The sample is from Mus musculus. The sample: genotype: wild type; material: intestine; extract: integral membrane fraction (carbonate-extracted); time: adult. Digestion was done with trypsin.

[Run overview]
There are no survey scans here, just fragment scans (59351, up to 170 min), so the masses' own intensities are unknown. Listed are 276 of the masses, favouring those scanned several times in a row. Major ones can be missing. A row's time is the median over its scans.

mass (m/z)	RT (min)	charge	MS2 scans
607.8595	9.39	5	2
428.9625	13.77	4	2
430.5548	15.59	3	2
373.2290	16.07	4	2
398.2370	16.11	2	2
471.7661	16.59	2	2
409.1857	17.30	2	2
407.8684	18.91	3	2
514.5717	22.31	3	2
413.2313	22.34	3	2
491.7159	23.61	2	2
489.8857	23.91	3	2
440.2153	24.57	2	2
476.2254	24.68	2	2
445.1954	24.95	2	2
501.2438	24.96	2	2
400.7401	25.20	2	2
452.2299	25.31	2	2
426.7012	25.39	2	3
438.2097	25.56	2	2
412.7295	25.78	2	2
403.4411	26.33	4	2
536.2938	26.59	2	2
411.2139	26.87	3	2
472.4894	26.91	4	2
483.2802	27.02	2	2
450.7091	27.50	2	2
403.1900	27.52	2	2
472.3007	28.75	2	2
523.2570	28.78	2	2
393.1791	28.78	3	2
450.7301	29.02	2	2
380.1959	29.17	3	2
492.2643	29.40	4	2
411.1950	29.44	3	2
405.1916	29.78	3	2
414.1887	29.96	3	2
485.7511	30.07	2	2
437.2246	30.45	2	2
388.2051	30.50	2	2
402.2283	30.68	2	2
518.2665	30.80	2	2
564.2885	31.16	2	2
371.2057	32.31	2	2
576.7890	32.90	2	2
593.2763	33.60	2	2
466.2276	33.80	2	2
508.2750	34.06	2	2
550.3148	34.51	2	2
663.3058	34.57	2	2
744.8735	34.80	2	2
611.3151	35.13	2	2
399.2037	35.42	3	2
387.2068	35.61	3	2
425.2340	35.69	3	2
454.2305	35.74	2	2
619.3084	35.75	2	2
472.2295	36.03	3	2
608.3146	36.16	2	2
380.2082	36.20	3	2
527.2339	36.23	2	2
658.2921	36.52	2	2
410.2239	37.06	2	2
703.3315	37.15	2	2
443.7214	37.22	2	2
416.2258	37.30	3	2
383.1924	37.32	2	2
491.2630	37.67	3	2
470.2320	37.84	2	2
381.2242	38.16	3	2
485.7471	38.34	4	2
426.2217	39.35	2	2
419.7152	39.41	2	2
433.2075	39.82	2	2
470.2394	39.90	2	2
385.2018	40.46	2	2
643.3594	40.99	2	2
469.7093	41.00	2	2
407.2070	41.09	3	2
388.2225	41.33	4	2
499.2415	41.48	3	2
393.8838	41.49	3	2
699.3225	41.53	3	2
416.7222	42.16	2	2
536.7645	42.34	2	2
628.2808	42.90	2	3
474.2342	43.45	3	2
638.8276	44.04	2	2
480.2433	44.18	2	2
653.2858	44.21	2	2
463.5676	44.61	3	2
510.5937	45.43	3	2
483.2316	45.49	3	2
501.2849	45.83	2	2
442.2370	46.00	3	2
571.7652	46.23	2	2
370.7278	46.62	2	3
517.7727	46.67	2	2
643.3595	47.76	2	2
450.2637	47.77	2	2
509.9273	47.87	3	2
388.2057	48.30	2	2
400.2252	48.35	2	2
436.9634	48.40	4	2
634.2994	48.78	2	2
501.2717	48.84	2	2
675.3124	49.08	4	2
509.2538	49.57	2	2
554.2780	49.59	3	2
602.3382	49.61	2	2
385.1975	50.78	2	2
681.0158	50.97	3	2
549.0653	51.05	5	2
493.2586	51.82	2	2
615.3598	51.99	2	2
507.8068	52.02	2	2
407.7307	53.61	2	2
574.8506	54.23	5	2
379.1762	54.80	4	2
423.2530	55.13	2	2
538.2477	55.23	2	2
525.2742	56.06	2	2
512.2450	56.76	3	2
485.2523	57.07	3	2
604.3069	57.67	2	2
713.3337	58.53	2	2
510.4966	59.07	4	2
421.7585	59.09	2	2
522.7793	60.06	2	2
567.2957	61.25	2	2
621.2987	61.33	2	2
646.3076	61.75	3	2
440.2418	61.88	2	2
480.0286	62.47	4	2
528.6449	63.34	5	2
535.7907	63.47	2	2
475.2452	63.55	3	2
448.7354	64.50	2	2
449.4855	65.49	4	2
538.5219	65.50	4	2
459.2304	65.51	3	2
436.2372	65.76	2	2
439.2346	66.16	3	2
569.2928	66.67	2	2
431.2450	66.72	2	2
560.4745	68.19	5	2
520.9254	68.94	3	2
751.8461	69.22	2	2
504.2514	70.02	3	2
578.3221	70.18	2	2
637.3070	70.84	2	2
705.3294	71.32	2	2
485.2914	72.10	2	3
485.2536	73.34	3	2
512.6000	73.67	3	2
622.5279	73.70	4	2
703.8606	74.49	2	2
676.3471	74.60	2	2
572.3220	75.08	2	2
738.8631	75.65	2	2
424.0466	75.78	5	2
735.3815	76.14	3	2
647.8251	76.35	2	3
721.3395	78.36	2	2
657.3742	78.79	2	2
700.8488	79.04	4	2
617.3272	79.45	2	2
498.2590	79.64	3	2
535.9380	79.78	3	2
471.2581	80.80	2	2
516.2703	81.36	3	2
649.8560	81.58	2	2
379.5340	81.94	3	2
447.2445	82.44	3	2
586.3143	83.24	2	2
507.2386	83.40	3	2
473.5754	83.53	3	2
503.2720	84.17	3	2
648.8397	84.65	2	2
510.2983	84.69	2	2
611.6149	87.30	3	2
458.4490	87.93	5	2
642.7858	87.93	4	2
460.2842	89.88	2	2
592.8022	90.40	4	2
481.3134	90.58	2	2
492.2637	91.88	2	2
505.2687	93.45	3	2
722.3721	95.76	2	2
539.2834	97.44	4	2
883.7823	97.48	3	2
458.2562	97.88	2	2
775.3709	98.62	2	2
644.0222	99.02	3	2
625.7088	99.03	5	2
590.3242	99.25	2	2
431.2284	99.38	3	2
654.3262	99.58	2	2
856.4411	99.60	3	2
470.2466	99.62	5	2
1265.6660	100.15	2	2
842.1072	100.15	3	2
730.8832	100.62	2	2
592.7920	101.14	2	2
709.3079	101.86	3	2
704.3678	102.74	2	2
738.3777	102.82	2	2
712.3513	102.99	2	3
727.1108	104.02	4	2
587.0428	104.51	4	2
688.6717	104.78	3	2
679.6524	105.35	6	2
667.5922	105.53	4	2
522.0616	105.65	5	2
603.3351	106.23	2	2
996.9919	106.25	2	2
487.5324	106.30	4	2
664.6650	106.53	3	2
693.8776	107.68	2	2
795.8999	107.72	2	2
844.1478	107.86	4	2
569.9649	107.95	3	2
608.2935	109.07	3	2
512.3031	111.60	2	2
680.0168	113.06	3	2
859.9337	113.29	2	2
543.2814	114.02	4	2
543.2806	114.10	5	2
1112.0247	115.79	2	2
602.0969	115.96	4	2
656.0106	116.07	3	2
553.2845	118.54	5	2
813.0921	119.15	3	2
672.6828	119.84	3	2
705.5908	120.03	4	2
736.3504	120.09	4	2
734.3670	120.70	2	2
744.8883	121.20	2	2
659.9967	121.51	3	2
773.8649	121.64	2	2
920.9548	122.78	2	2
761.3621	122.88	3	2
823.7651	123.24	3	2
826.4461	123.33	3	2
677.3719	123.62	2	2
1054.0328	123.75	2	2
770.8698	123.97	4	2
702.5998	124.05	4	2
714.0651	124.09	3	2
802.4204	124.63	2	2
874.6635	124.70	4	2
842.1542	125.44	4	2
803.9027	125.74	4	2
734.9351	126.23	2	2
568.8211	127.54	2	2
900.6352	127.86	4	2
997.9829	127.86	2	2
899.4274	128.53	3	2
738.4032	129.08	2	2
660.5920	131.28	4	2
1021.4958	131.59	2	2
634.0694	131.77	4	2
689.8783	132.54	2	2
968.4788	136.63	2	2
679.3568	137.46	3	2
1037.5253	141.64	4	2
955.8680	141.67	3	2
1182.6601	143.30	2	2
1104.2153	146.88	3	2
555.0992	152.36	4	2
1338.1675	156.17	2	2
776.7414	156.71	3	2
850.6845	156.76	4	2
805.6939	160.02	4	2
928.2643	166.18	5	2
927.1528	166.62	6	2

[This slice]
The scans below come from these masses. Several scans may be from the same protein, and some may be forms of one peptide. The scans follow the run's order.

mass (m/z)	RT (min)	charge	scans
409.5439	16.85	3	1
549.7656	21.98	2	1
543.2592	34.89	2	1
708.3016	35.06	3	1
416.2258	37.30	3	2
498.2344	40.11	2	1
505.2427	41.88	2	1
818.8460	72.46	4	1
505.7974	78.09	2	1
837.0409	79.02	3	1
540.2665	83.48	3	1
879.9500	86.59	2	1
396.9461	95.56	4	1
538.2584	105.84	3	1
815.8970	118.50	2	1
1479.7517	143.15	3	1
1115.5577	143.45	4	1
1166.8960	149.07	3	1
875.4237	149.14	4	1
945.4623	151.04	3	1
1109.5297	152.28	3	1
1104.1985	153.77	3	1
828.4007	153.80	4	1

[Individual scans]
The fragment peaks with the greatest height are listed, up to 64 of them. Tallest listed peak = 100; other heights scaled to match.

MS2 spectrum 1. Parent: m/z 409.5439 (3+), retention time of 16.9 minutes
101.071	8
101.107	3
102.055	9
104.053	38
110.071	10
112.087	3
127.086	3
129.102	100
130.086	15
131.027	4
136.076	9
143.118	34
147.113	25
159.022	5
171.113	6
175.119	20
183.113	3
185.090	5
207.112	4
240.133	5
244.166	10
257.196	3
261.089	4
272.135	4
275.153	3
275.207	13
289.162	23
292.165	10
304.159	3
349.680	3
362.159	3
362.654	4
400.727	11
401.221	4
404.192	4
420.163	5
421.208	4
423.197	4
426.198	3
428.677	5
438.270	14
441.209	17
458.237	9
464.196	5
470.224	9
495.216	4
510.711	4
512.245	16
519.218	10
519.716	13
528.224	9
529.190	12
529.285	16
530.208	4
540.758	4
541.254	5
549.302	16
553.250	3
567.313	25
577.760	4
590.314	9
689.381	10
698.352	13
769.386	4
Peptide candidates:
1. KQSNAMEYKK: near certain, 99%
From: Calnexin (Canx, P35564)
Labelled peaks:
* 101.071 = imm. Q
* 101.107 = a(1)+
* 102.055 = imm. E
* 104.053 = imm. M
* 129.102 = y(1)-H2O+
* 130.086 = y(1)-NH3+
* 136.076 = imm. Y
* 147.113 = y(1)+
* 240.133 = b(2)-NH3+
* 257.196 = y(2)-H2O+
* 275.153 = y(4)-H2O++
* 275.207 = y(2)+
* 349.680 = y(5)++
* 421.208 = int EYK
* 438.270 = y(3)+
* 441.209 = b(4)-NH3+
* 458.237 = b(4)+
* 512.245 = b(5)-NH3+
* 540.758 = b(9)++
* 541.254 = y(9)-NH3++
* 549.302 = y(4)-H2O+
* 567.313 = y(4)+
* 698.352 = y(5)+
* 769.386 = y(6)+

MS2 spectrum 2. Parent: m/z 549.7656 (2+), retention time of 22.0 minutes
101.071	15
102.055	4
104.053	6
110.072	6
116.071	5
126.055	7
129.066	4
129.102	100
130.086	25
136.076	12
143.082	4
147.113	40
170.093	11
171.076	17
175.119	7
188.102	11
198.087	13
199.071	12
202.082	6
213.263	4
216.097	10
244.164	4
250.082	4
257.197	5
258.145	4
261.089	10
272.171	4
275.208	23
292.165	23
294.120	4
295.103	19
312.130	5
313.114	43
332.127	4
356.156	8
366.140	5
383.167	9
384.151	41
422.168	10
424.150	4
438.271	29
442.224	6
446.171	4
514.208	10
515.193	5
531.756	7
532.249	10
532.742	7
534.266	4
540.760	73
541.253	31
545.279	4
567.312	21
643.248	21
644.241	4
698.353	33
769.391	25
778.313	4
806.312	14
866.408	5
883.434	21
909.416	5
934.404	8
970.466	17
Against scan 1, this peptide measures about 128.09 Da lighter. Shared peaks include that scan's y(1)+, y(2)+, y(3)+, y(4)+, y(5)+ and y(6)+.
Peptide candidates:
1. QSNAMEYKK: near certain, 99%
From: Calnexin (Canx, P35564)
Labelled peaks:
* 101.071 = a(1)+
* 102.055 = imm. E
* 104.053 = imm. M
* 129.102 = y(1)-H2O+
* 130.086 = y(1)-NH3+
* 136.076 = imm. Y
* 147.113 = y(1)+
* 188.102 = a(2)+
* 198.087 = b(2)-H2O+
* 199.071 = b(2)-NH3+
* 202.082 = int SN
* 216.097 = b(2)+
* 257.197 = y(2)-H2O+
* 261.089 = int ME
* 275.208 = y(2)+
* 292.165 = int YK
* 312.130 = b(3)-H2O+
* 313.114 = b(3)-NH3+
* 332.127 = int AME
* 383.167 = b(4)-H2O+
* 384.151 = b(4)-NH3+
* 424.150 = int MEY
* 438.271 = y(3)+
* 442.224 = y(7)++
* 446.171 = int NAME
* 514.208 = b(5)-H2O+
* 515.193 = b(5)-NH3+
* 540.760 = precursor-H2O++
* 541.253 = precursor-NH3++
* 567.312 = y(4)+
* 643.248 = b(6)-H2O+
* 698.353 = y(5)+
* 769.391 = y(6)+
* 806.312 = b(7)-H2O+
* 866.408 = y(7)-NH3+
* 883.434 = y(7)+
* 934.404 = b(8)-H2O+
* 970.466 = y(8)+

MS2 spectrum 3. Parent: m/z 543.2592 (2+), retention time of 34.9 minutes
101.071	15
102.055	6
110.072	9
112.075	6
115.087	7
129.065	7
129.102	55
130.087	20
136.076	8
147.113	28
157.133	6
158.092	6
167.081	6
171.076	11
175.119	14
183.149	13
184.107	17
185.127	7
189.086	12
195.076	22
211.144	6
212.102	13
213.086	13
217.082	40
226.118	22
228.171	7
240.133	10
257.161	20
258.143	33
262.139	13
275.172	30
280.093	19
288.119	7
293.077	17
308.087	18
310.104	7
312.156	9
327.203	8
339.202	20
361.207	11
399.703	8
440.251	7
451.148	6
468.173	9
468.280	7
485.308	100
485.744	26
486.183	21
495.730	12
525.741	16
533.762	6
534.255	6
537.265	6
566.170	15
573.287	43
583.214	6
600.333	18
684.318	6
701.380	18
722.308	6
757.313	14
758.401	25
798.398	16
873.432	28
Peptide candidates:
1. TDAPQPDVKD: near certain, 99%
From: Calnexin (Canx, P35564)
Labelled peaks:
* 101.071 = imm. Q
* 189.086 = a(2)+
* 217.082 = b(2)+
* 262.139 = y(2)+
* 288.119 = b(3)+
* 361.207 = y(3)+
* 399.703 = y(7)++
* 534.255 = precursor-H2O++
* 573.287 = y(5)+
* 684.318 = y(6)-NH3+
* 798.398 = y(7)+

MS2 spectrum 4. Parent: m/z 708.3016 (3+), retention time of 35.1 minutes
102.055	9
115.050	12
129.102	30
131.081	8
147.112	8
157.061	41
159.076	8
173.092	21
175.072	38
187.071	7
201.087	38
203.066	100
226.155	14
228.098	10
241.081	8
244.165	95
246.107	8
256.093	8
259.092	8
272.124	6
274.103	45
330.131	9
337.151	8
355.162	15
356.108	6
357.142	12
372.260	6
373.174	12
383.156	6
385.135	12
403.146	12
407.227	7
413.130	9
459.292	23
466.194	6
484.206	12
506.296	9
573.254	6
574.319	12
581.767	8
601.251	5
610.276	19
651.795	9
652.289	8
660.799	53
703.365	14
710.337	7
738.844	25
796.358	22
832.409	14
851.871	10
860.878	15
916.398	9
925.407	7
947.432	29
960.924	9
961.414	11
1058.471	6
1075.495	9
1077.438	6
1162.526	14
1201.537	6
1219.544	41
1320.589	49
Peptide candidates:
1. SDAEEDGVTGSQDEEDSKPK: near certain, 99%
From: Calnexin (Canx, P35564)
Labelled peaks:
* 102.055 = imm. E
* 129.102 = y(1)-H2O+
* 131.081 = int TG-CO
* 147.112 = y(1)+
* 159.076 = int TG
* 173.092 = int AE-CO
* 175.072 = a(2)+
* 187.071 = int DA
* 201.087 = int AE
* 203.066 = b(2)+
* 226.155 = y(2)-H2O+
* 241.081 = int EE-H2O
* 244.165 = y(2)+
* 246.107 = a(3)+
* 256.093 = b(3)-H2O+
* 259.092 = int EE
* 272.124 = int DGV
* 274.103 = b(3)+
* 330.131 = int AEE
* 372.260 = y(3)+
* 373.174 = int DGVT
* 385.135 = b(4)-H2O+
* 403.146 = b(4)+
* 459.292 = y(4)+
* 573.254 = y(10)-NH3++
* 574.319 = y(5)+
* 581.767 = y(10)++
* 610.276 = y(11)++
* 651.795 = y(12)-H2O++
* 652.289 = y(12)-NH3++
* 660.799 = y(12)++
* 703.365 = y(6)+
* 710.337 = y(13)++
* 738.844 = y(14)++
* 796.358 = y(15)++
* 832.409 = y(7)+
* 851.871 = y(16)-H2O++
* 860.878 = y(16)++
* 916.398 = y(17)-H2O++
* 925.407 = y(17)++
* 947.432 = y(8)+
* 960.924 = y(18)++
* 1058.471 = y(9)-NH3+
* 1075.495 = y(9)+
* 1162.526 = y(10)+
* 1201.537 = y(11)-H2O+
* 1219.544 = y(11)+
* 1320.589 = y(12)+

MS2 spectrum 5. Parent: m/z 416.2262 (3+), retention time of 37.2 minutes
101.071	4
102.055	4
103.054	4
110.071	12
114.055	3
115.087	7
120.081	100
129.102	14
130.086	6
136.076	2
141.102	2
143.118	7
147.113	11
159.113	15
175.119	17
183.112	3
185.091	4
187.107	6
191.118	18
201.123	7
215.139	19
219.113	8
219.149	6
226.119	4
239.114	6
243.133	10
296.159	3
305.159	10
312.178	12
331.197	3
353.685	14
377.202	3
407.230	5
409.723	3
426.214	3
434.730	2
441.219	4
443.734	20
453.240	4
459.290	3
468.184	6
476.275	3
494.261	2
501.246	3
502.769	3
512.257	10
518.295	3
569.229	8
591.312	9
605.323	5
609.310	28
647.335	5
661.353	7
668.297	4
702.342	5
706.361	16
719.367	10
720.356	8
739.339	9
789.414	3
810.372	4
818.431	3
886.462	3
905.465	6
Peptide candidates:
1. LEVSVNSDQKK: near certain, 99%
From: Integrin alpha-V (Itgav, P43406)
Labelled peaks:
* 101.071 = imm. Q
* 102.055 = imm. E
* 129.102 = y(1)-H2O+
* 130.086 = y(1)-NH3+
* 147.113 = y(1)+
* 215.139 = a(2)+
* 243.133 = b(2)+
* 409.723 = y(7)++
* 453.240 = y(8)++
* 494.261 = y(9)-NH3++
* 502.769 = y(9)++
* 518.295 = y(4)+
* 605.323 = y(5)+
* 702.342 = y(6)-NH3+
* 719.367 = y(6)+
* 818.431 = y(7)+
* 905.465 = y(8)+

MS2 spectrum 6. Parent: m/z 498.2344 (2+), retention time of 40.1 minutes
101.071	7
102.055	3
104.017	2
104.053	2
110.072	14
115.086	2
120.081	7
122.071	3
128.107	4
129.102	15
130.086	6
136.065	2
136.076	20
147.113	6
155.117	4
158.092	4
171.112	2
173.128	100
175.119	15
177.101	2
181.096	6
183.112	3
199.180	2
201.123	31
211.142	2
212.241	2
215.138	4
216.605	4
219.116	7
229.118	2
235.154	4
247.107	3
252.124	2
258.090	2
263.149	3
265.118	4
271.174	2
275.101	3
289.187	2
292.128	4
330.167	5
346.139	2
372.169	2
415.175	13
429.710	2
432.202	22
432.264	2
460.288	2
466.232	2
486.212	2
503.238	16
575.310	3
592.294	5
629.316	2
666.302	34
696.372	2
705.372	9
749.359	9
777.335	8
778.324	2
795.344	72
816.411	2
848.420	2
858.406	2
Peptide candidates:
1. TVEYAPC[+57.0215]R: near certain, 99%
From: Integrin alpha-V (Itgav, P43406)
Labelled peaks:
* 102.055 = imm. E
* 136.076 = imm. Y
* 158.092 = y(1)-NH3+
* 173.128 = a(2)+
* 175.119 = y(1)+
* 183.112 = b(2)-H2O+
* 201.123 = b(2)+
* 229.118 = int VE
* 252.124 = y(4)++
* 258.090 = int PC[+57.0215]
* 330.167 = b(3)+
* 415.175 = y(3)-NH3+
* 432.202 = y(3)+
* 486.212 = y(4)-NH3+
* 503.238 = y(4)+
* 666.302 = y(5)+
* 777.335 = y(6)-H2O+
* 778.324 = y(6)-NH3+
* 795.344 = y(6)+

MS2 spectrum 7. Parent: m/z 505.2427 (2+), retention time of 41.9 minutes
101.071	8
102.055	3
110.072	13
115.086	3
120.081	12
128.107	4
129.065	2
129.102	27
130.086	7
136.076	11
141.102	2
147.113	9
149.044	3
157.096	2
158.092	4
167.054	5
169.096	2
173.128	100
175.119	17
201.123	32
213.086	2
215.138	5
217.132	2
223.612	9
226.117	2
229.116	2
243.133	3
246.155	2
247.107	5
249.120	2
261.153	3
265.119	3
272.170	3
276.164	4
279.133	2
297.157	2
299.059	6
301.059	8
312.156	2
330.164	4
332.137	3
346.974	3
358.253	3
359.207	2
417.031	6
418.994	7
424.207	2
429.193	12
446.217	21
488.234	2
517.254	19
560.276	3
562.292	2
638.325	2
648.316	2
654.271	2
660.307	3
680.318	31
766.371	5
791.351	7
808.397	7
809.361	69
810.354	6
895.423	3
Compared with scan 6, the neutral mass is about 14.02 Da heavier. Shared peaks include scan 6's b(2)+, b(3)+ and y(1)+. Shifted by that mass: that scan's y(3)+ to 446.217, y(4)+ to 517.254, y(5)+ to 680.318, y(6)+ to 809.361.
Peptide candidates:
1. TVEYAPC[+71.0371]R: likely, 75%
From: Integrin alpha-V (Itgav, P43406), if the peptide is right
Labelled peaks:
* 102.055 = imm. E
* 136.076 = imm. Y
* 141.102 = int AP-CO
* 158.092 = y(1)-NH3+
* 169.096 = int AP
* 173.128 = a(2)+
* 175.119 = y(1)+
* 201.123 = b(2)+
* 229.116 = int VE
* 312.156 = b(3)-H2O+
* 330.164 = b(3)+
* 332.137 = y(2)-NH3+
* 429.193 = y(3)-NH3+
* 446.217 = y(3)+
* 517.254 = y(4)+
* 680.318 = y(5)+
* 791.351 = y(6)-H2O+
* 809.361 = y(6)+

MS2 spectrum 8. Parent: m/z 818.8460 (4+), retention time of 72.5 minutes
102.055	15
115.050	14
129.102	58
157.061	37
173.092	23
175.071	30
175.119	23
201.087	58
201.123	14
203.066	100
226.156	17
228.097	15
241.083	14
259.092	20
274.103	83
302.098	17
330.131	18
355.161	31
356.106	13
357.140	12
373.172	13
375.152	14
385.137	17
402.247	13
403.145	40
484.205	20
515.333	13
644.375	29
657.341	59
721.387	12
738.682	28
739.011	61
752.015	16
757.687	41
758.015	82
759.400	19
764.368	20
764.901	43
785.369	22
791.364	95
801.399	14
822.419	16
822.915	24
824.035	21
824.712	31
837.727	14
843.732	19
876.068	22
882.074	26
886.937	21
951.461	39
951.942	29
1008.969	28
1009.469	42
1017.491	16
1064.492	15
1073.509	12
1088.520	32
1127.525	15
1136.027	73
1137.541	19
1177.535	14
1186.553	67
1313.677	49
Against scan 4, the neutral mass is about 1149.47 Da heavier. Recurring here: scan 4's b(2)+, b(3)+ and b(4)+.
Peptide candidates:
1. SDAEEDGVTGS[+79.9663]QDEEDSKPKAEEDEILNR: very likely, 95%
From: Calnexin (Canx, P35564)
Labelled peaks:
* 102.055 = imm. E
* 173.092 = int AE-CO
* 175.071 = a(2)+
* 175.119 = y(1)+
* 201.087 = int AE
* 201.123 = int VT
* 203.066 = b(2)+
* 226.156 = int KP
* 241.083 = int EE-H2O
* 259.092 = int EE
* 274.103 = b(3)+
* 302.098 = int EDG
* 330.131 = int AEE
* 373.172 = int DGVT
* 375.152 = a(4)+
* 385.137 = b(4)-H2O+
* 402.247 = y(3)+
* 403.145 = b(4)+
* 515.333 = y(4)+
* 644.375 = y(5)+
* 657.341 = y(11)++
* 721.387 = y(12)++
* 759.400 = y(6)+
* 764.901 = y(13)++
* 822.419 = y(14)++
* 822.915 = y(14)++ iso1
* 824.035 = y(21)+++
* 876.068 = y(23)+++
* 886.937 = y(15)++
* 951.461 = y(16)++
* 1008.969 = y(17)++
* 1009.469 = y(17)++ iso1
* 1017.491 = y(8)+
* 1064.492 = y(18)-NH3++
* 1088.520 = y(9)+
* 1136.027 = y(20)-H3PO4++
* 1186.553 = y(21)-H3PO4++
* 1313.677 = y(11)+

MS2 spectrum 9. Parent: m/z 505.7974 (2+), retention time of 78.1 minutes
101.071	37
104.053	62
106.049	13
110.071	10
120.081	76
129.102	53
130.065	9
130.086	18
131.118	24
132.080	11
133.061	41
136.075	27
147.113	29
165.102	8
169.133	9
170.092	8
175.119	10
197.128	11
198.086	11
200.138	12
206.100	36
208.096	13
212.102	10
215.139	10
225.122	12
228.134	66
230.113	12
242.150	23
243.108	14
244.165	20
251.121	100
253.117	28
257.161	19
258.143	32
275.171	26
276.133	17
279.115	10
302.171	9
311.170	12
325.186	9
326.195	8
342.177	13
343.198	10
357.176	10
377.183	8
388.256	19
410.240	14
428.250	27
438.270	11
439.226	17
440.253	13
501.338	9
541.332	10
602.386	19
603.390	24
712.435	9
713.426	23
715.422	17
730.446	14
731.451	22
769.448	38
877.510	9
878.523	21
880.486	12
Peptide candidates:
1. LQDLLPSPK: near certain, 99%
From: lysophospholipase (Pnpla6, A0A140LI54)
Labelled peaks:
* 101.071 = imm. Q
* 129.102 = y(1)-H2O+
* 130.086 = y(1)-NH3+
* 147.113 = y(1)+
* 225.122 = b(2)-NH3+
* 242.150 = b(2)+
* 244.165 = y(2)+
* 357.176 = b(3)+
* 410.240 = y(4)-H2O+
* 428.250 = y(4)+
* 440.253 = y(8)-H2O++
* 541.332 = y(5)+
* 769.448 = y(7)+
* 880.486 = y(8)-NH3+
Probably mixed in: MFQTLIQK [z=2] - y(2)+ 275.171, b(2)+ 279.115, y(3)+ 388.256, y(4)+ 501.338, y(5)+ 602.386, y(6)+ 730.446, y(7)+ 877.510

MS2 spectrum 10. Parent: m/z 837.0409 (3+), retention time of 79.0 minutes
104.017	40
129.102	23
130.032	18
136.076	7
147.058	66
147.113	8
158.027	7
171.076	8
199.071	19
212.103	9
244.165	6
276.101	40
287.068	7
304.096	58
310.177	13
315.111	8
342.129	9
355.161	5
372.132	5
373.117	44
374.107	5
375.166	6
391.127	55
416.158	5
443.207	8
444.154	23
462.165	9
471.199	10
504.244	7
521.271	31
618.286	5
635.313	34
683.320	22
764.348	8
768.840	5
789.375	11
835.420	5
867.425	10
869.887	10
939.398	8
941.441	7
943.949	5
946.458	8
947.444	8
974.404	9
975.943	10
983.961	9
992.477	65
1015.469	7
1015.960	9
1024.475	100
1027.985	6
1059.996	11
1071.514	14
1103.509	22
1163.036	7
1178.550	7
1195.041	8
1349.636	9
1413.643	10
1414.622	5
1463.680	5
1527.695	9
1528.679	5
Peptide candidates:
1. C[+71.0371]ESAPGC[+57.0215]GVWQRPM[+15.9949]IDNPNYK: toss-up, 60%
2. C[+71.0371]ESAPGC[+57.0215]GVW[+15.9949]QRPMIDNPNYK: long shot, 10%
The fragments leave the site open.
From: Calnexin (Canx, P35564), if the peptide is right
Labelled peaks, assuming the first:
* 129.102 = y(1)-H2O+
* 136.076 = imm. Y
* 147.058 = a(1)+
* 147.113 = y(1)+
* 212.103 = int NP
* 276.101 = a(2)+
* 304.096 = b(2)+
* 310.177 = y(2)+
* 315.111 = int PGC[+57.0215]
* 372.132 = int PGC[+57.0215]G
* 373.117 = b(3)-H2O+
* 375.166 = int PNY
* 391.127 = b(3)+
* 444.154 = b(4)-H2O+
* 462.165 = b(4)+
* 471.199 = int PGC[+57.0215]GV
* 504.244 = y(4)-NH3+
* 521.271 = y(4)+
* 618.286 = y(5)-NH3+
* 635.313 = y(5)+
* 789.375 = y(12)++
* 835.420 = y(14)-CH4SO++
* 867.425 = y(14)++
* 943.949 = y(16)-CH4SO++
* 946.458 = y(8)-CH4SO+
* 947.444 = y(15)++
* 975.943 = y(16)++
* 992.477 = y(17)-CH4SO++
* 1015.469 = y(17)-H2O++
* 1015.960 = y(17)-NH3++
* 1024.475 = y(17)++
* 1059.996 = y(18)++
* 1071.514 = y(19)-CH4SO++
* 1103.509 = y(19)++

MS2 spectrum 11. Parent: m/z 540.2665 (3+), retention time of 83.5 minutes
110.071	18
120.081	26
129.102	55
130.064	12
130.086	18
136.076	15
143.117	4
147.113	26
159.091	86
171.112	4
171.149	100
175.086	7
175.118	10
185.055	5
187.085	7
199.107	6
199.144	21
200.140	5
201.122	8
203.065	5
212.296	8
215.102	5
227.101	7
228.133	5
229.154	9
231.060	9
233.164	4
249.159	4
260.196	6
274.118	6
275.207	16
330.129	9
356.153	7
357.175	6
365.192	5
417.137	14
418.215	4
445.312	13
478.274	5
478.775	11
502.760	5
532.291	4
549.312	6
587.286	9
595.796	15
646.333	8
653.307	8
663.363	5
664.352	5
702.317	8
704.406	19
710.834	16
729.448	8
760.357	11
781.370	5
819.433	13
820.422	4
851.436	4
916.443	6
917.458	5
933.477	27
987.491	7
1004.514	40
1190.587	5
Peptide candidates:
1. VVDDWANDGW[+15.9949]GLKK: likely, 75%
From: Calnexin (Canx, P35564), if the peptide is right
Labelled peaks:
* 129.102 = y(1)-H2O+
* 130.086 = y(1)-NH3+
* 143.117 = int GL-CO
* 147.113 = y(1)+
* 159.091 = imm. W
* 171.112 = int GL
* 171.149 = a(2)+
* 199.144 = b(2)+
* 203.065 = int DD-CO
* 215.102 = int VD
* 231.060 = int DD
* 275.207 = y(2)+
* 330.129 = int VDD
* 417.137 = int DDW
* 445.312 = y(4)+
* 502.760 = y(9)++
* 587.286 = y(10)-NH3++
* 595.796 = y(10)++
* 653.307 = y(11)++
* 702.317 = y(12)-NH3++
* 704.406 = y(6)+
* 760.357 = y(13)++
* 819.433 = y(7)+
* 916.443 = y(8)-NH3+
* 933.477 = y(8)+
* 987.491 = y(9)-NH3+
* 1004.514 = y(9)+
* 1190.587 = y(10)+

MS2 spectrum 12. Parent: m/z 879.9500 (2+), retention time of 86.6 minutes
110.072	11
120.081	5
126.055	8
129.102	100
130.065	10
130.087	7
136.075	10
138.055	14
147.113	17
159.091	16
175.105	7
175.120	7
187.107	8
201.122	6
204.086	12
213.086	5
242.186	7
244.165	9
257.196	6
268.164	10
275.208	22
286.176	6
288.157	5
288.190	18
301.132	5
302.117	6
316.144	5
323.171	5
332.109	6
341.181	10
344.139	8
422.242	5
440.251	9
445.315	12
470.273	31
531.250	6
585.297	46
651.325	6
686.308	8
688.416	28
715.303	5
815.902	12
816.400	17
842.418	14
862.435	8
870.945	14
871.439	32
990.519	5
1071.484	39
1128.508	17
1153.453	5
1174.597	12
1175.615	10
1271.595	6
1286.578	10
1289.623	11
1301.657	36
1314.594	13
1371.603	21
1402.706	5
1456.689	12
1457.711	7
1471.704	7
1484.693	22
Peptide candidates:
1. RVVDDWANDGWGLKK: near certain, 99%
From: Calnexin (Canx, P35564)
Labelled peaks:
* 129.102 = y(1)-H2O+
* 130.087 = y(1)-NH3+
* 147.113 = y(1)+
* 159.091 = imm. W
* 242.186 = int LK
* 257.196 = y(2)-H2O+
* 275.208 = y(2)+
* 301.132 = int GWG
* 445.315 = y(4)+
* 470.273 = b(4)+
* 585.297 = b(5)+
* 686.308 = b(12)++
* 688.416 = y(6)+
* 842.418 = b(7)+
* 870.945 = precursor-H2O++
* 871.439 = precursor-NH3++
* 1071.484 = b(9)+
* 1128.508 = b(10)+
* 1174.597 = y(10)+
* 1289.623 = y(11)+
* 1314.594 = b(11)+
* 1371.603 = b(12)+
* 1456.689 = a(13)+
* 1484.693 = b(13)+

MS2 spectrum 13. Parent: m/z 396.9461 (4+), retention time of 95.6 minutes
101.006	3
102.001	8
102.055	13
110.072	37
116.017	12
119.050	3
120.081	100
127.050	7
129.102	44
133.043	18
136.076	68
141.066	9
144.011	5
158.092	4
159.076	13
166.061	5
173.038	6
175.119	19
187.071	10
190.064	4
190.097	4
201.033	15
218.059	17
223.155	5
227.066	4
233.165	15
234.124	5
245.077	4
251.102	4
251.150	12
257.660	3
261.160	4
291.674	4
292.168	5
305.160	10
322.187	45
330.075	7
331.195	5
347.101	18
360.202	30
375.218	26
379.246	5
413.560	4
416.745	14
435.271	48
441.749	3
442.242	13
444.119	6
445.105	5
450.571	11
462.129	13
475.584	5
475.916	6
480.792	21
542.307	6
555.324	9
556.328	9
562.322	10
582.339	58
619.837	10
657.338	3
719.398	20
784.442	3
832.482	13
Peptide candidates:
1. C[+57.0215]GEDYKLHFIFR: near certain, 99%
From: Calnexin (Canx, P35564)
Labelled peaks:
* 102.055 = imm. E
* 110.072 = imm. H
* 120.081 = imm. F
* 133.043 = a(1)+
* 136.076 = imm. Y
* 158.092 = y(1)-NH3+
* 159.076 = int GE-CO
* 175.119 = y(1)+
* 187.071 = int GE
* 190.064 = a(2)+
* 218.059 = b(2)+
* 223.155 = int LH-CO
* 227.066 = int ED-H2O
* 233.165 = int FI-CO
* 245.077 = int ED
* 251.150 = int LH
* 261.160 = int FI
* 291.674 = y(4)++
* 292.168 = int YK
* 305.160 = y(2)-NH3+
* 322.187 = y(2)+
* 347.101 = b(3)+
* 360.202 = y(5)++
* 375.218 = y(8)+++
* 379.246 = int KLH
* 413.560 = y(9)+++
* 416.745 = y(6)++
* 435.271 = y(3)+
* 444.119 = b(4)-H2O+
* 462.129 = b(4)+
* 475.584 = y(11)+++
* 475.916 = y(11)+++ iso1
* 480.792 = y(7)++
* 542.307 = int YKLH
* 562.322 = y(8)++
* 582.339 = y(4)+
* 619.837 = y(9)++
* 719.398 = y(5)+
* 832.482 = y(6)+

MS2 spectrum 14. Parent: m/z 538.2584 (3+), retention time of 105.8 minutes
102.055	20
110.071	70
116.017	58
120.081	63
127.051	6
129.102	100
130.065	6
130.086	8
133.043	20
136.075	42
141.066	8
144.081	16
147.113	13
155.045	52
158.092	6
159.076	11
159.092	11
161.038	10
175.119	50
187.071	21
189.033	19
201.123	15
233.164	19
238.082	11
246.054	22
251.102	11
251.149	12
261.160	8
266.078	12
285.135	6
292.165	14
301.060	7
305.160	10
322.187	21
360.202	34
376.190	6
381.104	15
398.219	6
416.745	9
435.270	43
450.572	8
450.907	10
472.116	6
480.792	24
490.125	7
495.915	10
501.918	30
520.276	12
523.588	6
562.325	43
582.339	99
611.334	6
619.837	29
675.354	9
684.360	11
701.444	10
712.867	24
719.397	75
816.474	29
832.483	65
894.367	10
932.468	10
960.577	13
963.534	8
Compared with scan 13, the neutral mass is about 28.00 Da heavier. Recurring here: scan 13's y(4)+, y(5)+, y(5)++, y(6)+, y(6)++, y(7)++, y(8)++ and y(9)++. Shifted by that mass: that scan's b(2)+ to 246.054, b(4)+ to 490.125.
Peptide candidates:
1. [+27.9949]-C[+57.0215]GEDYKLHFIFR: very likely, 90%
From: Calnexin (Canx, P35564)
Labelled peaks:
* 102.055 = imm. E
* 110.071 = imm. H
* 120.081 = imm. F
* 133.043 = imm. C(cam)
* 136.075 = imm. Y
* 158.092 = y(1)-NH3+
* 159.076 = int GE-CO
* 161.038 = a(1)+
* 175.119 = y(1)+
* 187.071 = int GE
* 189.033 = b(1)+
* 233.164 = int FI-CO
* 246.054 = b(2)+
* 251.149 = int LH
* 261.160 = int FI
* 285.135 = int HF
* 292.165 = int YK
* 305.160 = y(2)-NH3+
* 322.187 = y(2)+
* 360.202 = y(5)++
* 398.219 = int LHF
* 416.745 = y(6)++
* 435.270 = y(3)+
* 472.116 = b(4)-H2O+
* 480.792 = y(7)++
* 490.125 = b(4)+
* 520.276 = int DYKL
* 562.325 = y(8)++
* 582.339 = y(4)+
* 619.837 = y(9)++
* 675.354 = y(10)-H2O++
* 684.360 = y(10)++
* 712.867 = y(11)++
* 719.397 = y(5)+
* 832.483 = y(6)+
* 894.367 = b(7)+
* 960.577 = y(7)+

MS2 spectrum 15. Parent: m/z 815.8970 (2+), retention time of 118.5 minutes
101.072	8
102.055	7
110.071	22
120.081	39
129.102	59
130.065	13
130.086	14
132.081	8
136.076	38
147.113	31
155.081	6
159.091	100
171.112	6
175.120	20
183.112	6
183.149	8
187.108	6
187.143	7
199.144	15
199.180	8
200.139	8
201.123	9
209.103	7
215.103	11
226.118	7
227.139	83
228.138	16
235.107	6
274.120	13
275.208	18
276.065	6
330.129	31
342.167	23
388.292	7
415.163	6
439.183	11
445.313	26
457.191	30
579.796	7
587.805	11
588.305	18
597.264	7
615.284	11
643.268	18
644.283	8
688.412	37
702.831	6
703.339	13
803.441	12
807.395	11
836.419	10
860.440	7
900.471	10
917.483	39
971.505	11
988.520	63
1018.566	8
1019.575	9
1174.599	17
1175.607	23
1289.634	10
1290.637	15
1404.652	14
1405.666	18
Relative to scan 12, this peptide measures about 128.11 Da lighter. The peaks in common include scan 12's y(1)+, y(2)+, y(4)+, y(6)+, y(10)+ and y(11)+. Moved by the same mass: that scan's b(4)+ to 342.167 (b(3)+ here), b(5)+ to 457.191 (b(4)+ here).
Peptide candidates:
1. [+27.9949]-VVDDWANDGWGLKK: likely, 80%
From: Calnexin (Canx, P35564), if the peptide is right
Labelled peaks:
* 129.102 = y(1)-H2O+
* 130.086 = y(1)-NH3+
* 147.113 = y(1)+
* 159.091 = imm. W
* 171.112 = int GL
* 187.108 = int VD-CO
* 199.144 = a(2)+
* 215.103 = int VD
* 227.139 = b(2)+
* 275.208 = y(2)+
* 330.129 = int VDD
* 342.167 = b(3)+
* 388.292 = y(3)+
* 439.183 = b(4)-H2O+
* 445.313 = y(4)+
* 457.191 = b(4)+
* 587.805 = y(10)++
* 643.268 = b(5)+
* 688.412 = y(6)+
* 702.831 = y(12)++
* 803.441 = y(7)+
* 917.483 = y(8)+
* 988.520 = y(9)+
* 1174.599 = y(10)+
* 1175.607 = y(10)+ iso1
* 1289.634 = y(11)+
* 1290.637 = y(11)+ iso1
* 1404.652 = y(12)+
* 1405.666 = y(12)+ iso1

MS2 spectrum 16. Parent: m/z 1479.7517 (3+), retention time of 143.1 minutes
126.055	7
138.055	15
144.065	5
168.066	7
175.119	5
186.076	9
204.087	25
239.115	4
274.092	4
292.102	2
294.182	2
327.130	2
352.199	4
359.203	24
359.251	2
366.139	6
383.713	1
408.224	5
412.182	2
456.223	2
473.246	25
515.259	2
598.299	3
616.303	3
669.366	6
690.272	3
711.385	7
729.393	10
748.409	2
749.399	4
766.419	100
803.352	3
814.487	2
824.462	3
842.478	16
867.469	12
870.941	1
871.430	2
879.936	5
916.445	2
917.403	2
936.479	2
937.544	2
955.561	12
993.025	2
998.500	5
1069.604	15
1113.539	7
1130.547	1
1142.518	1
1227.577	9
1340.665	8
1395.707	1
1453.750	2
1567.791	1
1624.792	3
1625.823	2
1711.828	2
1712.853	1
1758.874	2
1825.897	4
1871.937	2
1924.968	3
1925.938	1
Peptide candidates:
1. THLYTLILNPDNSFEILVDQSVVNSGNLLNDMTPPVNPSR: near certain, 99%
From: Calnexin (Canx, P35564)
Labelled peaks:
* 175.119 = y(1)+
* 239.115 = b(2)+
* 294.182 = int PPV
* 327.130 = int NPD
* 352.199 = b(3)+
* 359.203 = y(3)+
* 383.713 = y(7)++
* 408.224 = int PPVN
* 456.223 = y(4)-NH3+
* 473.246 = y(4)+
* 515.259 = b(4)+
* 598.299 = b(5)-H2O+
* 616.303 = b(5)+
* 669.366 = y(6)+
* 690.272 = int PDNSFE
* 711.385 = b(6)-H2O+
* 729.393 = b(6)+
* 748.409 = y(7)-H2O+
* 749.399 = y(7)-NH3+
* 766.419 = y(7)+
* 814.487 = a(7)+
* 824.462 = b(7)-H2O+
* 842.478 = b(7)+
* 867.469 = y(8)+
* 870.941 = b(15)-H2O++
* 871.430 = b(15)-NH3++
* 879.936 = b(15)++
* 936.479 = b(16)++
* 937.544 = b(8)-H2O+
* 955.561 = b(8)+
* 993.025 = b(17)++
* 998.500 = y(9)+
* 1069.604 = b(9)+
* 1113.539 = y(10)+
* 1227.577 = y(11)+
* 1340.665 = y(12)+
* 1395.707 = b(12)+
* 1453.750 = y(13)+
* 1567.791 = y(14)+
* 1624.792 = y(15)+
* 1711.828 = y(16)+
* 1758.874 = b(15)+
* 1825.897 = y(17)+
* 1871.937 = b(16)+
* 1924.968 = y(18)+

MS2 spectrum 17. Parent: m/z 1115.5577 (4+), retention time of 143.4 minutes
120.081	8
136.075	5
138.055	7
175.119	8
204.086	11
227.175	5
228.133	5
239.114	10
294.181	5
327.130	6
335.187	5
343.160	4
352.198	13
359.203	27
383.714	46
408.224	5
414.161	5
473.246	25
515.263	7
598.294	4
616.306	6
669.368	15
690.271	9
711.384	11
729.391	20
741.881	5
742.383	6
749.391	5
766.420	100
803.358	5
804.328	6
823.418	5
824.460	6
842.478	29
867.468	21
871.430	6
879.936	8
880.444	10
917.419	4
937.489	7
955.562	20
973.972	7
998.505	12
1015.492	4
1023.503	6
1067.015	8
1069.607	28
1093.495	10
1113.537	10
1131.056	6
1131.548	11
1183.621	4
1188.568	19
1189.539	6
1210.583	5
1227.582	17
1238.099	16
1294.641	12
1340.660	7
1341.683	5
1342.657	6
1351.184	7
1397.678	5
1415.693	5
Peptide candidates: unidentified

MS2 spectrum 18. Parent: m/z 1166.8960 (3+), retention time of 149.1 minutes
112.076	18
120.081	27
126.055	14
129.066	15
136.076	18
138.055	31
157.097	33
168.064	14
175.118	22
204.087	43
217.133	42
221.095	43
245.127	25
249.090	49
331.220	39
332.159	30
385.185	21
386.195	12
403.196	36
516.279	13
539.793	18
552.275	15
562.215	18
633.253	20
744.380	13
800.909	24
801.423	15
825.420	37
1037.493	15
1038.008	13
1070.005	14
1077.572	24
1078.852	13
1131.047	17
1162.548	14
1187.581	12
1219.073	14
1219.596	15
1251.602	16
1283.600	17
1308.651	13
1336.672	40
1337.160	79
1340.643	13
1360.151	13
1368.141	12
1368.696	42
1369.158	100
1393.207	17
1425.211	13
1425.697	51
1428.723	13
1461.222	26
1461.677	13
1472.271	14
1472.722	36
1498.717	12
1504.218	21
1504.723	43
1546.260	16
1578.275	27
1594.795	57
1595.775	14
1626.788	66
Peptide candidates:
1. M[+15.9949]TPFSAIGLELWSM[+15.9949]TSDIFFDNFIISGDRR: toss-up, 60%
From: Calnexin (Canx, P35564), if the peptide is right
Labelled peaks:
* 120.081 = imm. F
* 175.118 = y(1)+
* 221.095 = a(2)+
* 249.090 = b(2)+
* 331.220 = y(2)+
* 1077.572 = y(9)+
* 1368.141 = y(23)++

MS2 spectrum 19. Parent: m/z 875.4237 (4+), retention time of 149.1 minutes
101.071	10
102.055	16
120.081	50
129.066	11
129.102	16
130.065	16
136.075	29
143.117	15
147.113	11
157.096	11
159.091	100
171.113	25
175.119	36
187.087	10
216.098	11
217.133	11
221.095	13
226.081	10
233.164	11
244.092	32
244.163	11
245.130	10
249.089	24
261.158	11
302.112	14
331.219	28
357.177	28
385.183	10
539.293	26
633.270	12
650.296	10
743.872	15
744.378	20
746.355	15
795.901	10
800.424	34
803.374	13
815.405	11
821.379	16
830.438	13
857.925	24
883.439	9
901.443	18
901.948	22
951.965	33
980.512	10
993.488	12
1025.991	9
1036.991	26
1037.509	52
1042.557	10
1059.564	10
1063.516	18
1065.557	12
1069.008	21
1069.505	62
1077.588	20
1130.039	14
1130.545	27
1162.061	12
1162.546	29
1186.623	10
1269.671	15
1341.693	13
Peptide candidates:
1. M[+15.9949]TPFSAIGLELWSM[+15.9949]TSDIFFDNFIISGDRR: very likely, 90%
From: Calnexin (Canx, P35564)
Labelled peaks:
* 102.055 = imm. E
* 120.081 = imm. F
* 143.117 = int IG-CO
* 159.091 = imm. W
* 171.113 = int IG
* 175.119 = y(1)+
* 217.133 = int PF-CO
* 221.095 = a(2)+
* 233.164 = int IF-CO
* 245.130 = int PF
* 249.089 = b(2)+
* 261.158 = int IF
* 331.219 = y(2)+
* 539.293 = y(9)++
* 633.270 = b(6)-H2O+
* 743.872 = y(12)++
* 744.378 = y(12)++ iso1
* 746.355 = b(7)-H2O+
* 800.424 = y(13)++
* 803.374 = b(8)-H2O+
* 821.379 = b(8)+
* 857.925 = y(14)++
* 901.443 = y(15)++
* 901.948 = y(15)++ iso1
* 951.965 = y(16)++
* 1059.564 = y(9)-H2O+
* 1063.516 = b(10)+
* 1069.008 = y(18)++
* 1077.588 = y(9)+
* 1130.039 = y(19)-CH4SO++
* 1130.545 = y(19)-CH4SO++ iso1
* 1162.061 = y(19)++

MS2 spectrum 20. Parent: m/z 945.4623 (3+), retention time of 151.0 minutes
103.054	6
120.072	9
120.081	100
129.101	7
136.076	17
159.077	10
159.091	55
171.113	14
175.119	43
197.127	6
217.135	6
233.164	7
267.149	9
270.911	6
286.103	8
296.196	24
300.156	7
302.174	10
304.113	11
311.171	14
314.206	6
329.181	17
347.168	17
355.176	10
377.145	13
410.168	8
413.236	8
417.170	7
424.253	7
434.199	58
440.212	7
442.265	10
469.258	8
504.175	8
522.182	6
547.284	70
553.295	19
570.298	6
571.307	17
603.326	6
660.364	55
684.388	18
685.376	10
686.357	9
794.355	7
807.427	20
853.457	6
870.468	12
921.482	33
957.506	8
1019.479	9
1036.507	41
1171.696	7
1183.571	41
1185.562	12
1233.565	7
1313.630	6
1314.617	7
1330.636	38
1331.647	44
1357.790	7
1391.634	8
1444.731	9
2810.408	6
Peptide candidates:
1. SAIGLELWSMTSDIFFDNFIISGDR: near certain, 99%
From: Calnexin (Canx, P35564)
Labelled peaks:
* 120.081 = imm. F
* 159.077 = b(2)+
* 159.091 = imm. W
* 171.113 = int IG
* 175.119 = y(1)+
* 286.103 = int TSD-H2O
* 296.196 = int IIS-H2O
* 300.156 = int GLE
* 304.113 = int TSD
* 311.171 = b(4)-H2O+
* 314.206 = int IIS
* 329.181 = b(4)+
* 347.168 = y(3)+
* 377.145 = int FDN
* 410.168 = int FFD
* 413.236 = int IGLE
* 417.170 = y(4)-NH3+
* 424.253 = b(5)-H2O+
* 434.199 = y(4)+
* 442.265 = b(5)+
* 547.284 = y(5)+
* 553.295 = b(6)-H2O+
* 571.307 = b(6)+
* 660.364 = y(6)+
* 684.388 = b(7)+
* 807.427 = y(7)+
* 870.468 = b(8)+
* 921.482 = y(8)+
* 957.506 = b(9)+
* 1019.479 = y(9)-NH3+
* 1036.507 = y(9)+
* 1183.571 = y(10)+
* 1313.630 = y(11)-NH3+
* 1330.636 = y(11)+
* 1331.647 = y(11)+ iso1
* 1391.634 = b(13)+

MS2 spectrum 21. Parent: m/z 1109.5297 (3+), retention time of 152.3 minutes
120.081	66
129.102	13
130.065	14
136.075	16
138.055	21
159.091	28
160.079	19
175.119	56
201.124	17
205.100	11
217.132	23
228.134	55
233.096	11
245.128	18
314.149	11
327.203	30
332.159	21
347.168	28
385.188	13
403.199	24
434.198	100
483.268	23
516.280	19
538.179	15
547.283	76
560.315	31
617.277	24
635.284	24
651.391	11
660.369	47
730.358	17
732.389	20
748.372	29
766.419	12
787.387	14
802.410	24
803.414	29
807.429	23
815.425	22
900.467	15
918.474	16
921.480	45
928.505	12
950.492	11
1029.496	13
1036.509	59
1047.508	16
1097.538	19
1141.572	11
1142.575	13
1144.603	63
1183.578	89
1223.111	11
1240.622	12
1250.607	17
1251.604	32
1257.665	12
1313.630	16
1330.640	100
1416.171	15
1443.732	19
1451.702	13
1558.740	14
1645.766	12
Relative to scan 20, the neutral mass is about 492.20 Da heavier. Recurring here: that scan's y(4)+, y(5)+, y(6)+, y(7)+, y(8)+, y(9)+, y(10)+ and y(11)+.
Peptide candidates:
1. MTPFSAIGLELWSM[+15.9949]TSDIFFDNFIISGDR: near certain, 99%
From: Calnexin (Canx, P35564)
Labelled peaks:
* 120.081 = imm. F
* 159.091 = imm. W
* 175.119 = y(1)+
* 201.124 = int IS
* 205.100 = a(2)+
* 217.132 = int PF-CO
* 233.096 = b(2)+
* 245.128 = int PF
* 314.149 = int PFS-H2O
* 332.159 = int PFS
* 347.168 = y(3)+
* 403.199 = int PFSA
* 434.198 = y(4)+
* 516.280 = int PFSAI
* 547.283 = y(5)+
* 617.277 = b(6)-H2O+
* 635.284 = b(6)+
* 660.369 = y(6)+
* 730.358 = b(7)-H2O+
* 748.372 = b(7)+
* 787.387 = b(8)-H2O+
* 807.429 = y(7)+
* 900.467 = b(9)-H2O+
* 918.474 = b(9)+
* 921.480 = y(8)+
* 1029.496 = b(10)-H2O+
* 1036.509 = y(9)+
* 1047.508 = b(10)+
* 1142.575 = b(11)-H2O+
* 1183.578 = y(10)+
* 1313.630 = y(11)-NH3+
* 1330.640 = y(11)+
* 1443.732 = y(12)+
* 1558.740 = y(13)+
* 1645.766 = y(14)+

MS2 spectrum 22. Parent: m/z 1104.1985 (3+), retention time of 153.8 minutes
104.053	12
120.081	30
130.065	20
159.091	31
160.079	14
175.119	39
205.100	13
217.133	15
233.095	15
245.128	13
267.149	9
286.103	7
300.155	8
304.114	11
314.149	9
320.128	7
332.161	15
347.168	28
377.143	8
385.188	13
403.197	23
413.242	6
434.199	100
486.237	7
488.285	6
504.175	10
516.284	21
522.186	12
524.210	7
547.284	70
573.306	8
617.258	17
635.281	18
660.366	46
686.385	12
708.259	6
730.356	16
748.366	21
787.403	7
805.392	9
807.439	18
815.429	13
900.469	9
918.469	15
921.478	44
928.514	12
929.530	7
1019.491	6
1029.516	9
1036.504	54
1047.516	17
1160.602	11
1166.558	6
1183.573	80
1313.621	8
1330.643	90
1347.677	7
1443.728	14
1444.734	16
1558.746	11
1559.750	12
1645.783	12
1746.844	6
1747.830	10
Compared with scan 21, the neutral mass is about 15.99 Da lighter. The peaks in common include that scan's y(7)+, y(8)+, y(9)+, y(10)+, y(11)+, y(12)+, y(13)+ and y(14)+.
Peptide candidates:
1. MTPFSAIGLELWSMTSDIFFDNFIISGDR: near certain, 99%
From: Calnexin (Canx, P35564)
Labelled peaks:
* 104.053 = imm. M
* 120.081 = imm. F
* 159.091 = imm. W
* 175.119 = y(1)+
* 205.100 = a(2)+
* 217.133 = int PF-CO
* 233.095 = b(2)+
* 245.128 = int PF
* 286.103 = int TSD-H2O
* 300.155 = int GLE
* 304.114 = int TSD
* 314.149 = int PFS-H2O
* 320.128 = int SMT
* 332.161 = int PFS
* 347.168 = y(3)+
* 377.143 = int FDN
* 403.197 = int PFSA
* 413.242 = int IGLE
* 434.199 = y(4)+
* 488.285 = int NFII
* 516.284 = int PFSAI
* 524.210 = int FFDN
* 547.284 = y(5)+
* 573.306 = int PFSAIG
* 635.281 = b(6)+
* 660.366 = y(6)+
* 730.356 = b(7)-H2O+
* 748.366 = b(7)+
* 805.392 = b(8)+
* 807.439 = y(7)+
* 900.469 = b(9)-H2O+
* 918.469 = b(9)+
* 921.478 = y(8)+
* 1029.516 = b(10)-H2O+
* 1036.504 = y(9)+
* 1047.516 = b(10)+
* 1160.602 = b(11)+
* 1183.573 = y(10)+
* 1313.621 = y(11)-NH3+
* 1330.643 = y(11)+
* 1443.728 = y(12)+
* 1444.734 = y(12)+ iso1
* 1558.746 = y(13)+
* 1559.750 = y(13)+ iso1
* 1645.783 = y(14)+
* 1746.844 = y(15)+

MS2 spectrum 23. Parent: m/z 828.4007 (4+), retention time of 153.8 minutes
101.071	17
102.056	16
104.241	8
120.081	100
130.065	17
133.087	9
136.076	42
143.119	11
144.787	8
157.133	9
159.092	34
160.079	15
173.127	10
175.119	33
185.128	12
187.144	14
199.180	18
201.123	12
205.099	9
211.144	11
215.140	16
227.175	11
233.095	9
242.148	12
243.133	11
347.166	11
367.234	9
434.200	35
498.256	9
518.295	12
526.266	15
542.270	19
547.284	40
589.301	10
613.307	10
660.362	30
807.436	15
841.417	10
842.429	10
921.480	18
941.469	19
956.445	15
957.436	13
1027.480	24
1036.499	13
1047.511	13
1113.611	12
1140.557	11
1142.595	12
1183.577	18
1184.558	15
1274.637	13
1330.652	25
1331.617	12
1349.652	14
The same neutral mass as scan 22, in a different charge state and at about the same time. Shared peaks include that scan's y(4)+, y(5)+, y(6)+, y(7)+, y(8)+, y(9)+, y(10)+ and y(11)+.
Peptide candidates:
1. MTPFSAIGLELWSMTSDIFFDNFIISGDR: very likely, 90%
From: Calnexin (Canx, P35564)
Labelled peaks:
* 102.056 = imm. E
* 120.081 = imm. F
* 157.133 = int AI-CO
* 159.092 = imm. W
* 173.127 = int IS-CO
* 175.119 = y(1)+
* 185.128 = int AI
* 199.180 = int II-CO
* 201.123 = int IS
* 205.099 = a(2)+
* 215.140 = int LE-CO
* 227.175 = int II
* 233.095 = b(2)+
* 242.148 = int AIG
* 243.133 = int LE
* 347.166 = y(3)+
* 434.200 = y(4)+
* 547.284 = y(5)+
* 660.362 = y(6)+
* 807.436 = y(7)+
* 921.480 = y(8)+
* 1036.499 = y(9)+
* 1047.511 = b(10)+
* 1142.595 = b(11)-H2O+
* 1183.577 = y(10)+
* 1330.652 = y(11)+

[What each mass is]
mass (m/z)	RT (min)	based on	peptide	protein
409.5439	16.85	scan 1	KQSNAMEYKK	Canx
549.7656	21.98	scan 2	QSNAMEYKK	Canx
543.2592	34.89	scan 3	TDAPQPDVKD	Canx
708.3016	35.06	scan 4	SDAEEDGVTGSQDEEDSKPK	Canx
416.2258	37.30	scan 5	LEVSVNSDQKK	Itgav
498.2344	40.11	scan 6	TVEYAPC[+57.0215]R	Itgav
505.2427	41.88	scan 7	TVEYAPC[+71.0371]R (uncertain)	Itgav, if the peptide is right
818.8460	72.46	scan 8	SDAEEDGVTGS[+79.9663]QDEEDSKPKAEEDEILNR	Canx
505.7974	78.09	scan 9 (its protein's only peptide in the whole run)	LQDLLPSPK	Pnpla6 (rests on one peptide)
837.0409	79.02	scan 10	C[+71.0371]ESAPGC[+57.0215]GVWQRPM[+15.9949]IDNPNYK (uncertain)	Canx, if the peptide is right
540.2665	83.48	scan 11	VVDDWANDGW[+15.9949]GLKK (uncertain)	Canx, if the peptide is right
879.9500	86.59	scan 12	RVVDDWANDGWGLKK	Canx
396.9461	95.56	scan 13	C[+57.0215]GEDYKLHFIFR	Canx
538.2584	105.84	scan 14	[+27.9949]-C[+57.0215]GEDYKLHFIFR	Canx
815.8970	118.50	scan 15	[+27.9949]-VVDDWANDGWGLKK (uncertain)	Canx, if the peptide is right
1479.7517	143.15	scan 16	THLYTLILNPDNSFEILVDQSVVNSGNLLNDMTPPVNPSR	Canx
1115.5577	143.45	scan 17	unassigned	-
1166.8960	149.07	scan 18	M[+15.9949]TPFSAIGLELWSM[+15.9949]TSDIFFDNFIISGDRR (uncertain)	Canx, if the peptide is right
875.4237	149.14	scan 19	M[+15.9949]TPFSAIGLELWSM[+15.9949]TSDIFFDNFIISGDRR	Canx
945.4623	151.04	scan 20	SAIGLELWSMTSDIFFDNFIISGDR	Canx
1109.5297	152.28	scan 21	MTPFSAIGLELWSM[+15.9949]TSDIFFDNFIISGDR	Canx
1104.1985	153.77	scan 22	MTPFSAIGLELWSMTSDIFFDNFIISGDR	Canx
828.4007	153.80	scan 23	MTPFSAIGLELWSMTSDIFFDNFIISGDR	Canx

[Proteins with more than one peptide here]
- Scans 1, 2, 3, 4, 8, 12, 13, 14, 16, 19, 20, 21, 22 and 23: 11 peptides of Calnexin (Canx, P35564). These scans cover residues 195-206, 236-275, 417-460, 508-527 and 553-581 of its 591 residues. Scans 10, 11, 15 and 18 may belong here too.
- Scans 5 and 6: 2 peptides of Integrin alpha-V (Itgav, P43406). These scans cover residues 166-173 and 636-646 of its 1044 residues. Scan 7 may belong here too.